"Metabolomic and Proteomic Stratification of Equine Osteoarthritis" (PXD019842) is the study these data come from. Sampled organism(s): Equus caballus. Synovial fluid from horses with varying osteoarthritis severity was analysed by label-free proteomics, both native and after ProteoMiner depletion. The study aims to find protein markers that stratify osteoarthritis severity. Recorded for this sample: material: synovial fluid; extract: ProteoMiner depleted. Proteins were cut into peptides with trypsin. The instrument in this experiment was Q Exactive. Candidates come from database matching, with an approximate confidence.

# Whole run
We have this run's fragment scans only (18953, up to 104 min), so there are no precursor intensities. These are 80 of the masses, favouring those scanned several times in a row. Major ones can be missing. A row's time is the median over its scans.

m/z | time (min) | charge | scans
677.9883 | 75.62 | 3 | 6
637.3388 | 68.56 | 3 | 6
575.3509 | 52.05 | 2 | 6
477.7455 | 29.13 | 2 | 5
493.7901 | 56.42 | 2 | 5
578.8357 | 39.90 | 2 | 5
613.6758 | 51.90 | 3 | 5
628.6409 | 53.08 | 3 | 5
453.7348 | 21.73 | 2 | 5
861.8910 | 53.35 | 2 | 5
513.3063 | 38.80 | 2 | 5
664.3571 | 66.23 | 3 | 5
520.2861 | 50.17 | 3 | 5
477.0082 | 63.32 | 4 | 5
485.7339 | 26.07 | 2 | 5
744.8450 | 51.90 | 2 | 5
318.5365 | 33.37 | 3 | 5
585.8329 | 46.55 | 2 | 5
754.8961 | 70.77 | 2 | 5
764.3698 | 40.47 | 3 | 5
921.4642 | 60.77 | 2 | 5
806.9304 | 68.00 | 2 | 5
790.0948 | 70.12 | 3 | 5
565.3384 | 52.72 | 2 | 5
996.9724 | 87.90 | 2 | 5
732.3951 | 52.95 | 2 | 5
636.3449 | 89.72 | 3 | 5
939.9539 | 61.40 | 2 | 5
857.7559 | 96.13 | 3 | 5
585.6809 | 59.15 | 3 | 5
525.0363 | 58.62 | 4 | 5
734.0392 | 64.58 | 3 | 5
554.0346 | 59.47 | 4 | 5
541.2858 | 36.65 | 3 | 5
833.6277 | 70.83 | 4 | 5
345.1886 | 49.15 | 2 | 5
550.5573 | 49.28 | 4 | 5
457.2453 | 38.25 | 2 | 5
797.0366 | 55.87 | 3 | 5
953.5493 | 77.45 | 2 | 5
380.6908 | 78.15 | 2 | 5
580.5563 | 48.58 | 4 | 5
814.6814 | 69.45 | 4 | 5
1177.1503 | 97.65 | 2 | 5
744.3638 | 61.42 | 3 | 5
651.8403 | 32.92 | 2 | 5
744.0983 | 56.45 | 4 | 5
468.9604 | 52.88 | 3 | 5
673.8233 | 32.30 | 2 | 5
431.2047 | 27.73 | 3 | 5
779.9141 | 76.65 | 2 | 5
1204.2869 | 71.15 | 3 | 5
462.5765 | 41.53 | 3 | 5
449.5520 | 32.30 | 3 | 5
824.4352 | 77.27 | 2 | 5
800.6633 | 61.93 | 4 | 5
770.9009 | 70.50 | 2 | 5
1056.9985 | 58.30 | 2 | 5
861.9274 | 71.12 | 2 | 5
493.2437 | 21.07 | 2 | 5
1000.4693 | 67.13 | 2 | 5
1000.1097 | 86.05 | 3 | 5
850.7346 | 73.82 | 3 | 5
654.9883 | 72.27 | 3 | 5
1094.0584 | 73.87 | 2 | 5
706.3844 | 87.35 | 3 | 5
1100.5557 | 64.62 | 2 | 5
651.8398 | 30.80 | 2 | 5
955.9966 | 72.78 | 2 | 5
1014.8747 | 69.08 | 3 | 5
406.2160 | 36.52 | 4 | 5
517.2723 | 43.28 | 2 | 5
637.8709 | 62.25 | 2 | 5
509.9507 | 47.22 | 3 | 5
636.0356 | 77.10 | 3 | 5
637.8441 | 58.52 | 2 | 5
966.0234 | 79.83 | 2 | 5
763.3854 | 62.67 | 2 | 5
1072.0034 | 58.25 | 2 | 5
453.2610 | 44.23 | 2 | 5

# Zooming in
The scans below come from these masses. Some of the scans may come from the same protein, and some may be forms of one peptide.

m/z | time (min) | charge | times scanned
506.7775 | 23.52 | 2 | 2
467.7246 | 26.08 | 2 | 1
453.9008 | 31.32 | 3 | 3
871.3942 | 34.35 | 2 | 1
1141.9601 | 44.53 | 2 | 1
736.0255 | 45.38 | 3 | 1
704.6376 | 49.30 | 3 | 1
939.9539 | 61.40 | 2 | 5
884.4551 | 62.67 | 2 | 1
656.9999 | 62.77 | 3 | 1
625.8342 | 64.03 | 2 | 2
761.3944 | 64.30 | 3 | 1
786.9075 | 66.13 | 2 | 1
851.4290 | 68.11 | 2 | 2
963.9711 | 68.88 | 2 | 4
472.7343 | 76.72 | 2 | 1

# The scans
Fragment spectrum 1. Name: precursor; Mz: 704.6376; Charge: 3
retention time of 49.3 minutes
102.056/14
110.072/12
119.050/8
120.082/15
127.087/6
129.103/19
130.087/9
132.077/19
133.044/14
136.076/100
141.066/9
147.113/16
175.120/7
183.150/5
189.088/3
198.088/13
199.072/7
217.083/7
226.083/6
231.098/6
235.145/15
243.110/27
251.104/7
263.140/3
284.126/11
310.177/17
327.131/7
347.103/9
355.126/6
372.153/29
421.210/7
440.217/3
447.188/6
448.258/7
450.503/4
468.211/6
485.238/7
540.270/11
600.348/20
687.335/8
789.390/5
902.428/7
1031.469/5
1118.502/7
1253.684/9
Top hit: (cam)-GQELC(cam)ADYSENTFTEYK, 0.70; other, 0.30
Protein: Vitamin D-binding protein (GC, F6T0P6), if the peptide is right
Assigned peaks:
102.06: imm(E)
120.08: imm(F)
129.10: y1-H2O
130.09: y1-NH3
133.04: imm(C(cam))
136.08: imm(Y)
147.11: y1
189.09: int(SE-CO)
199.07: int(SE-H2O)
217.08: int(SE)
226.08: b2-NH3
231.10: int(TE)
243.11: b2
251.10: int(YS)
310.18: y2
347.10: int(C(cam)AD)
355.13: b3-NH3
372.15: b3
421.21: y3-H2O
468.21: b4-NH3
485.24: b4
540.27: y4
687.34: y5
902.43: y7
1031.47: y8
1118.50: y9

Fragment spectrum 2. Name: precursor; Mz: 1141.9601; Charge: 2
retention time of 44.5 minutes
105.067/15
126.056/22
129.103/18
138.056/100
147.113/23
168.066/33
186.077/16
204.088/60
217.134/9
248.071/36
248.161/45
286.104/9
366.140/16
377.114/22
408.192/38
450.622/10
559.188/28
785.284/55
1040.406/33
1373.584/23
Top hit: SC(cam)ESDSPFPVHPGTPEC(triox)C(cam)TK, 0.40; other, 0.60
Protein: Vitamin D-binding protein (GC, F6T0P6), if the peptide is right
Assigned peaks:
129.10: y1-H2O
147.11: y1
248.07: b2
248.16: y2
377.11: b3
408.19: y3
559.19: y4
785.28: y6
1040.41: y9
1373.58: y12

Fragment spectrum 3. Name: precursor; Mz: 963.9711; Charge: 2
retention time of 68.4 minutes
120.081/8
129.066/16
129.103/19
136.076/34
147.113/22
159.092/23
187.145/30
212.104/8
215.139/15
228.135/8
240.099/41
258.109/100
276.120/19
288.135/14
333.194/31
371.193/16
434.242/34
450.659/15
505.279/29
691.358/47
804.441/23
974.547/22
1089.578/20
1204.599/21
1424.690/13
Top hit: SSTLNGYDN(deam)GIIWATWK, 0.99
Protein: Fibrinogen gamma chain (FGG, F6W2Y1)
Assigned peaks:
129.10: y1-H2O
136.08: imm(Y)
147.11: y1
159.09: imm(W)
187.15: int(TL-CO)
215.14: int(TL)
228.14: int(LN)
258.11: b3-H2O
276.12: b3
288.14: int(TW)
333.19: y2
371.19: b4-H2O
434.24: y3
505.28: y4
691.36: y5
804.44: y6
974.55: y8
1089.58: y9
1204.60: y10
1424.69: y12

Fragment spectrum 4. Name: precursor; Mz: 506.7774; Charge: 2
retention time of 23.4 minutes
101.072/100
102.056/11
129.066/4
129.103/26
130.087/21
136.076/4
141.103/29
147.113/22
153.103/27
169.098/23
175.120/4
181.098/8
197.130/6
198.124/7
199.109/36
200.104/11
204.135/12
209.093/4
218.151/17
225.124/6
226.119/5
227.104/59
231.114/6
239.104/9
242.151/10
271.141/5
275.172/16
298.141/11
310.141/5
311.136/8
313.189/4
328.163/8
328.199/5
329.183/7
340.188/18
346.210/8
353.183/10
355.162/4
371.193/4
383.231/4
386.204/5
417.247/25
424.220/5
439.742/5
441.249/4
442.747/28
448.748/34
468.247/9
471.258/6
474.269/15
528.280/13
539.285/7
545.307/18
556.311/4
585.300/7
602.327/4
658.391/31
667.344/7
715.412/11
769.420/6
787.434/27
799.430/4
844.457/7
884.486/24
Top hit: (cam)-APELQAQAK, 0.85; other, 0.15
Protein: Apolipoprotein A-II (APOA2, P83704)
Assigned peaks:
101.07: a1
102.06: imm(E)
129.07: b1
129.10: y1-H2O
130.09: y1-NH3
147.11: y1
198.12: a2
199.11: int(PE-CO)
200.10: int(QA)
209.09: int(PE-H2O)
218.15: y2
226.12: b2
227.10: int(PE)
242.15: int(LQ)
271.14: int(AQA)
313.19: int(LQA)
328.16: int(QAQ)
328.20: y3-H2O
329.18: y3-NH3
340.19: int(PEL)
346.21: y3
353.18: int(ELQ-H2O)
355.16: b3
371.19: int(ELQ)
417.25: y4
441.25: int(LQAQ)
442.75: y8 2+
468.25: b4
528.28: y5-NH3
539.29: int(PELQA)
545.31: y5
658.39: y6
667.34: b6
769.42: y7-H2O
787.43: y7
884.49: y8

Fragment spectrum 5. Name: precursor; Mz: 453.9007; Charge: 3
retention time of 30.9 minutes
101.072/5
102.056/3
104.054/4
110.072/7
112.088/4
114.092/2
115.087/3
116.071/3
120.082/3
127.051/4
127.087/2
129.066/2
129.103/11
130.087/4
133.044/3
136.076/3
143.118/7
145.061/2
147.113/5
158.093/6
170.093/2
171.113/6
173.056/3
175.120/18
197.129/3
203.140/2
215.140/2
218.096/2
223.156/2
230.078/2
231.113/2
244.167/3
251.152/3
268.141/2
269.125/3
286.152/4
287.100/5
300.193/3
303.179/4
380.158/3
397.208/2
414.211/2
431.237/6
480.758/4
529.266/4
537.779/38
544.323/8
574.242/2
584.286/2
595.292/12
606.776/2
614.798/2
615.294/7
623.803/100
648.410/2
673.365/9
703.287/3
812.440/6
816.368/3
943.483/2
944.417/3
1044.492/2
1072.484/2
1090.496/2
Top hit: IGDNMRELQQR, 0.99
Protein: Apolipoprotein A-IV (APOA4, A0A5F5PEE6)
Assigned peaks:
101.07: imm(Q)
102.06: imm(E)
104.05: imm(M)
112.09: imm(R-NH3)
143.12: a2
145.06: int(GD-CO)
158.09: y1-NH3
171.11: b2
173.06: int(GD)
175.12: y1
230.08: int(DN)
286.15: y2-NH3
287.10: int(GDN)
303.18: y2
414.21: y3-NH3
431.24: y3
480.76: y7 2+
529.27: b9 2+
537.78: y8 2+
544.32: y4
584.29: b10-H2O 2+
595.29: y9 2+
614.80: y10-H2O 2+
615.29: y10-NH3 2+
623.80: y10 2+
673.37: y5
812.44: y6-NH3
816.37: b7
943.48: y7-NH3

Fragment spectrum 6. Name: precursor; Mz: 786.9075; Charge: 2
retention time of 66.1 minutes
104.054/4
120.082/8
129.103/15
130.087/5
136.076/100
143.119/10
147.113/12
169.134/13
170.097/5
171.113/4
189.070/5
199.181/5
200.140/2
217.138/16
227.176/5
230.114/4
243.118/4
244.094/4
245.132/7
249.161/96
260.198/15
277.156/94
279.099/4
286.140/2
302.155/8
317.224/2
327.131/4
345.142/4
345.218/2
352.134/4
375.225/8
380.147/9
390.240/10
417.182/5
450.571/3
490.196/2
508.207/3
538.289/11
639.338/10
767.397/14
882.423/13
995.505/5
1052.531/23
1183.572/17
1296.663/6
Top hit: YLIMGLDGATYDLK, 0.99
Protein: C4a anaphylatoxin (LOC100059239, A0A9L0R7H5)
Assigned peaks:
104.05: imm(M)
129.10: y1-H2O
130.09: y1-NH3
136.08: imm(Y)
143.12: int(GL-CO)
147.11: y1
171.11: int(GL)
189.07: int(MG)
199.18: int(LI-CO)
217.14: int(IM-CO)
227.18: int(LI)
230.11: int(GAT)
244.09: int(DGA)
245.13: int(IM)
249.16: a2
260.20: y2
277.16: b2
279.10: int(YD)
286.14: int(GLD)
302.16: int(IMG)
345.14: int(DGAT)
375.23: y3
380.15: int(TYD)
390.24: b3
417.18: int(MGLD)
538.29: y4
639.34: y5
767.40: y7
882.42: y8
995.51: y9
1052.53: y10
1183.57: y11
1296.66: y12

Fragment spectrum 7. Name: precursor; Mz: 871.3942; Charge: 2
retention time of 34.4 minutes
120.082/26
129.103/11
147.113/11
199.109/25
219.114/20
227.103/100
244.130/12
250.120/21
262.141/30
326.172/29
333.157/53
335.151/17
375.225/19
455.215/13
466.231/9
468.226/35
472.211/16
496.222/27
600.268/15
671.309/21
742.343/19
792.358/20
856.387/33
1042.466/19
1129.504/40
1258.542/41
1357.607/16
Top hit: GTPEVESWNAAQHC(cam)R, 0.99
Protein: Extracellular matrix protein 1 (ECM1, F6QYS3)
Assigned peaks:
326.17: int(PEV)
335.15: y2
455.22: int(PEVE)
466.23: b5-H2O
472.21: y3
600.27: y4
671.31: y5
742.34: y6
792.36: y13 2+
856.39: y7
1042.47: y8
1129.50: y9
1258.54: y10
1357.61: y11

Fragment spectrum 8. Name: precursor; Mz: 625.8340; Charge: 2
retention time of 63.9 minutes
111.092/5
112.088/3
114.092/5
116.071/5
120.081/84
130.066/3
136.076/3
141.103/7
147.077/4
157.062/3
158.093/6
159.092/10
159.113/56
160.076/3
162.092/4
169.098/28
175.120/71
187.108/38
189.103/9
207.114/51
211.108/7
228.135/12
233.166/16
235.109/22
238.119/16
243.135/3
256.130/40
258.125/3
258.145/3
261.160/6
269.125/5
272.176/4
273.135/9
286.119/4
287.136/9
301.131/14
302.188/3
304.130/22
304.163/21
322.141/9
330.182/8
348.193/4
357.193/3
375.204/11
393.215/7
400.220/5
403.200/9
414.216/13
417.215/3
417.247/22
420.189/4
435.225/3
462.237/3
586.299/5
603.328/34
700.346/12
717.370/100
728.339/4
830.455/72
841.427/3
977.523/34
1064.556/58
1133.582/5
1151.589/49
Top hit: VSSFINWIER, 0.99
Protein: Plasminogen (PLG, A0A9L0SQ87)
Assigned peaks:
112.09: imm(R-NH3)
120.08: imm(F)
158.09: y1-NH3
159.09: imm(W)
159.11: a2
169.10: b2-H2O
175.12: y1
187.11: b2
207.11: int(SF-CO)
228.14: int(IN)
233.17: int(FI-CO)
235.11: int(SF)
243.14: int(IE)
256.13: b3-H2O
261.16: int(FI)
273.14: int(NW-CO)
287.14: y2-NH3
301.13: int(NW)
304.13: int(SSF-H2O)
304.16: y2
322.14: int(SSF)
330.18: int(SFI-H2O)
348.19: int(SFI)
375.20: int(FIN)
400.22: y3-NH3
403.20: b4-H2O
414.22: int(INW)
417.25: y3
435.23: int(SSFI)
462.24: int(SFIN)
586.30: y4-NH3
603.33: y4
700.35: y5-NH3
717.37: y5
830.46: y6
977.52: y7
1064.56: y8
1133.58: y9-H2O
1151.59: y9

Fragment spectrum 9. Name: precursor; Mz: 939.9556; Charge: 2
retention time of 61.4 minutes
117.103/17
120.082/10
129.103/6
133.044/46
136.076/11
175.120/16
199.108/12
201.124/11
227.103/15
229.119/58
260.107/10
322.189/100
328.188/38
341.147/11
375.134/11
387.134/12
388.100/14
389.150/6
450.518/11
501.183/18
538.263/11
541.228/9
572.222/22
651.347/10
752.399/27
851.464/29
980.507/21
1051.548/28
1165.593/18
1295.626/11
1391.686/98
Top hit: IDVC(cam)PENAEVTLTDFR, 0.99
Protein: Thrombospondin-4 (THBS4, F7E0P3)
Assigned peaks:
120.08: imm(F)
133.04: imm(C(cam))
175.12: y1
199.11: int(PE-CO)
201.12: a2
227.10: int(PE)
229.12: b2
260.11: int(VC(cam))
322.19: y2
328.19: b3
341.15: int(PEN)
375.13: int(DVC(cam))
387.13: int(C(cam)PE)
538.26: y4
541.23: int(PENAE)
651.35: y5
752.40: y6
851.46: y7
980.51: y8
1051.55: y9
1165.59: y10
1391.69: y12

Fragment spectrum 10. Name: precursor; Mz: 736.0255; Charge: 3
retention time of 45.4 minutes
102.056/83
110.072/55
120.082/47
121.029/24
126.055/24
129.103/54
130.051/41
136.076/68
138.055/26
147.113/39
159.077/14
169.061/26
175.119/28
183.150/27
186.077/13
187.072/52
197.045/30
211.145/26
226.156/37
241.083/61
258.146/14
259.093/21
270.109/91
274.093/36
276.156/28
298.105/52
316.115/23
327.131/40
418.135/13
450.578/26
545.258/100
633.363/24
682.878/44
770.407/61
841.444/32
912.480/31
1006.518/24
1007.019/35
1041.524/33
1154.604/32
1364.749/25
Top hit: EGEEAGPGDPLLEAAPKPGDEK, 0.99
Protein: Hsp90 co-chaperone Cdc37 (CDC37, A0A9L0S7L3)
Assigned peaks:
102.06: a1
129.10: y1-H2O
147.11: y1
159.08: a2
169.06: b2-H2O
183.15: int(PL-CO)
187.07: b2
211.15: int(PL)
226.16: int(PK)
241.08: int(EE-H2O)
258.15: y2-H2O
259.09: int(EE)
270.11: int(PGD)
276.16: y2
298.11: b3-H2O
316.12: b3
327.13: int(GPGD)
545.26: y5
682.88: y13 2+
770.41: y7
841.44: y8
912.48: y9
1041.52: y10
1154.60: y11
1364.75: y13

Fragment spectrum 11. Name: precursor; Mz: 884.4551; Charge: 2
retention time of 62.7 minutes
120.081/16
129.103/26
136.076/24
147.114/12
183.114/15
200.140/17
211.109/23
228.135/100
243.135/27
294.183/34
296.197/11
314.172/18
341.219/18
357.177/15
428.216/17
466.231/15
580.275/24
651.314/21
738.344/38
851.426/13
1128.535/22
Top hit: LNLEAVNYLSANGDFK, 0.99
Protein: Galectin (A0A9L0STW5)
Assigned peaks:
120.08: imm(F)
129.10: y1-H2O
136.08: imm(Y)
147.11: y1
200.14: a2
211.11: b2-NH3
228.14: b2
243.14: int(LE)
294.18: y2
314.17: int(LEA)
341.22: b3
357.18: int(NLE)
428.22: int(NLEA)
466.23: y4
580.28: y5
651.31: y6
738.34: y7
851.43: y8
1128.54: y10

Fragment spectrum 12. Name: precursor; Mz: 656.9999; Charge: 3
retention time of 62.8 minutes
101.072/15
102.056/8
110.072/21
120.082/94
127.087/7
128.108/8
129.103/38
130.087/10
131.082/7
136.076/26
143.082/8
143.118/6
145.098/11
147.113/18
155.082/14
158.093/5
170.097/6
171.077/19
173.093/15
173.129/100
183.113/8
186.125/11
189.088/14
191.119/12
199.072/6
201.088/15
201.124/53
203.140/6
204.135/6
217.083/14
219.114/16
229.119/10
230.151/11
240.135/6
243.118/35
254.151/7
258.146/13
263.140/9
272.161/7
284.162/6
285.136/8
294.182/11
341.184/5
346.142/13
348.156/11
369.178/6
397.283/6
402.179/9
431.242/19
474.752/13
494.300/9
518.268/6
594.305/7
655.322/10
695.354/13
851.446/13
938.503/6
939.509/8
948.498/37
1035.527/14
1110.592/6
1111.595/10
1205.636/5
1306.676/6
Top hit: N(deam)TFAEVTGLSPGVTYHFK, 0.98
Protein: Fibronectin (FN1, Q28377)
Assigned peaks:
102.06: imm(E)
110.07: imm(H)
120.08: imm(F)
129.10: y1-H2O
130.09: y1-NH3
136.08: imm(Y)
147.11: y1
189.09: a2
199.07: b2-H2O
217.08: b2
240.14: int(VTG-H2O)
254.15: int(PGV)
258.15: int(VTG)
272.16: int(TGL)
294.18: y2
341.18: int(SPGV)
346.14: b3-H2O
348.16: int(FAE)
402.18: int(TYH)
431.24: y3
474.75: y8 2+
518.27: y9 2+
594.31: y4
655.32: int(PGVTYH)
695.35: y5
851.45: y7
948.50: y8
1035.53: y9
1205.64: y11
1306.68: y12

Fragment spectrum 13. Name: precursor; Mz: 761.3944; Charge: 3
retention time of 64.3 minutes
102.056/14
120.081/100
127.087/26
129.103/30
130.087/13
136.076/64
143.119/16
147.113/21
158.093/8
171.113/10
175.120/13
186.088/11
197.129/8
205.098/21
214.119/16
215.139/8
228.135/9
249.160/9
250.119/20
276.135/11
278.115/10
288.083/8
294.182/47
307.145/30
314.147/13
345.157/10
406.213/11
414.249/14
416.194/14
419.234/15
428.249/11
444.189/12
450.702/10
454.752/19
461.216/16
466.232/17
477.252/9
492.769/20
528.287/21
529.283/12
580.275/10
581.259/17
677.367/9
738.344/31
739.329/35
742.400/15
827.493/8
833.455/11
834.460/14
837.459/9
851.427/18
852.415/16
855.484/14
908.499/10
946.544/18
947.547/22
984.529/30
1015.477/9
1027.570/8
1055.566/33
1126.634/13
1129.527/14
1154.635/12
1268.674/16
Compared with scan 11, the neutral mass is about 514.27 Da heavier. Shared peaks include scan 11's y1, y2, y4, y5, y7 and y8. Moved by the same mass: scan 11's b2 to 742.40 (b6 here), b3 to 855.48 (b7 here).
Top hit: FPNRLNLEAVNYLSANGDFK, 0.99
Protein: Galectin (A0A9L0STW5)
Assigned peaks:
102.06: imm(E)
120.08: imm(F)
129.10: y1-H2O
130.09: y1-NH3
136.08: imm(Y)
143.12: int(AV-CO)
147.11: y1
158.09: int(AN-CO)
171.11: int(AV)
186.09: int(AN)
214.12: int(VN)
228.14: int(LN)
250.12: int(NY-CO)
278.12: int(NY)
294.18: y2
428.25: b7 2+
466.23: y4
492.77: b8 2+
528.29: b9 2+
580.28: y5
738.34: y7
742.40: b6
827.49: a7
851.43: y8
855.48: b7
984.53: b8
1027.57: a9
1055.57: b9
1126.63: a10
1154.64: b10
1268.67: b11

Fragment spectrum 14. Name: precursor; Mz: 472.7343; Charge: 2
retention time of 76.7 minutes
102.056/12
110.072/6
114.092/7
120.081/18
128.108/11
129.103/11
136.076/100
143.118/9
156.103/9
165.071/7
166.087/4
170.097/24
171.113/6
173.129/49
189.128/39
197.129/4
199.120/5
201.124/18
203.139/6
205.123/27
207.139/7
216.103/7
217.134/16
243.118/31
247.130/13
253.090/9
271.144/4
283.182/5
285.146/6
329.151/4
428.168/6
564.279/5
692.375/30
Top hit: no peptide assigned

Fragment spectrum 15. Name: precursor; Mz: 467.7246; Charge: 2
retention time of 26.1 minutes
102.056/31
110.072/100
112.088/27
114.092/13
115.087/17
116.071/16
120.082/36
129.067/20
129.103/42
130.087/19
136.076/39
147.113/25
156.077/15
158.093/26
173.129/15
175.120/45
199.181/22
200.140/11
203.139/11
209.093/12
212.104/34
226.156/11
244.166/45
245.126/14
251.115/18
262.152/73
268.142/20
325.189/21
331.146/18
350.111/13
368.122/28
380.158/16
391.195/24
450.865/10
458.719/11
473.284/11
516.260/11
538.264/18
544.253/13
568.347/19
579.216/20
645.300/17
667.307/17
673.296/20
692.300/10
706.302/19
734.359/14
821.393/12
Top hit: (pyro)-QREFESR, 0.99
Protein: Prelamin-A/C (LMNA, A0A9L0R6R8)
Assigned peaks:
102.06: imm(E)
112.09: imm(R-NH3)
120.08: imm(F)
158.09: y1-NH3
175.12: y1
245.13: y2-NH3
251.12: b2-NH3
262.15: y2
268.14: b2
380.16: b3-NH3
391.20: y3
458.72: precursor-H2O 2+
516.26: a4
538.26: y4
544.25: b4
645.30: a5
667.31: y5
673.30: b5

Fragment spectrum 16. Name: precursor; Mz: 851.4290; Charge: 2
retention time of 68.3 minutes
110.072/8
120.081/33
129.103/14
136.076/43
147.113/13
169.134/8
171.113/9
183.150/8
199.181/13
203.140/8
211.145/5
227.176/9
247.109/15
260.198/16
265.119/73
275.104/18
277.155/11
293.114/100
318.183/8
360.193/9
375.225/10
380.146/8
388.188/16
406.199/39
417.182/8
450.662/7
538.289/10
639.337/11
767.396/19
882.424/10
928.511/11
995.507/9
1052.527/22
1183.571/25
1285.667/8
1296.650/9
Against scan 6, this peptide measures about 129.04 Da heavier. Recurring here: that scan's y4, y5, y7, y8, y9, y10, y11 and y12. Shifted by that mass: scan 6's b2 to 406.20 (b3 here).
Top hit: EYLIMGLDGATYDLK, 0.99
Protein: C4a anaphylatoxin (LOC100059239, A0A9L0R7H5)
Assigned peaks:
129.10: y1-H2O
136.08: imm(Y)
147.11: y1
171.11: int(GL)
199.18: int(LI-CO)
227.18: int(LI)
260.20: y2
265.12: a2
275.10: b2-H2O
277.16: int(YL)
293.11: b2
375.23: y3
380.15: int(TYD)
388.19: b3-H2O
406.20: b3
417.18: int(MGLD)
538.29: y4
639.34: y5
767.40: y7
882.42: y8
995.51: y9
1052.53: y10
1183.57: y11
1296.65: y12

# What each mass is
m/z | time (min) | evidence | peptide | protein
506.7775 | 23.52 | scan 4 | (cam)-APELQAQAK | APOA2
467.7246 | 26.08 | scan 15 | (pyro)-QREFESR | LMNA
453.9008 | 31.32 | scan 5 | IGDNMRELQQR | APOA4
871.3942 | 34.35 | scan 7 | GTPEVESWNAAQHC(cam)R | ECM1
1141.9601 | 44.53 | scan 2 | SC(cam)ESDSPFPVHPGTPEC(triox)C(cam)TK (only a guess) | Vitamin D-binding protein (F6T0P6), if the peptide is right
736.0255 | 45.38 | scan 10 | EGEEAGPGDPLLEAAPKPGDEK | CDC37
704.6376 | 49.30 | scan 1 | (cam)-GQELC(cam)ADYSENTFTEYK (uncertain) | Vitamin D-binding protein (F6T0P6), if the peptide is right
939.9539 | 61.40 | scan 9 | IDVC(cam)PENAEVTLTDFR | THBS4
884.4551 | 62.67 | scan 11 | LNLEAVNYLSANGDFK | Galectin (A0A9L0STW5)
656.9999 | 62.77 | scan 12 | N(deam)TFAEVTGLSPGVTYHFK | FN1
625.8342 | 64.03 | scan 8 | VSSFINWIER | PLG
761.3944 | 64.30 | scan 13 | FPNRLNLEAVNYLSANGDFK | Galectin (A0A9L0STW5)
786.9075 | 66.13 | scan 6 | YLIMGLDGATYDLK | C4a anaphylatoxin (A0A9L0R7H5)
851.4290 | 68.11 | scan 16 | EYLIMGLDGATYDLK | C4a anaphylatoxin (A0A9L0R7H5)
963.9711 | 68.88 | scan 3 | SSTLNGYDN(deam)GIIWATWK | FGG
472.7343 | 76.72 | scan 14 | no label | -

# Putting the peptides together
- Scans 6 and 16: 2 peptides of C4a anaphylatoxin (LOC100059239, A0A9L0R7H5). These scans cover residues 1682-1696 of its 1744 residues.
- Scans 11 and 13: 2 peptides of Galectin (A0A9L0STW5). These scans cover residues 196-215 of its 222 residues.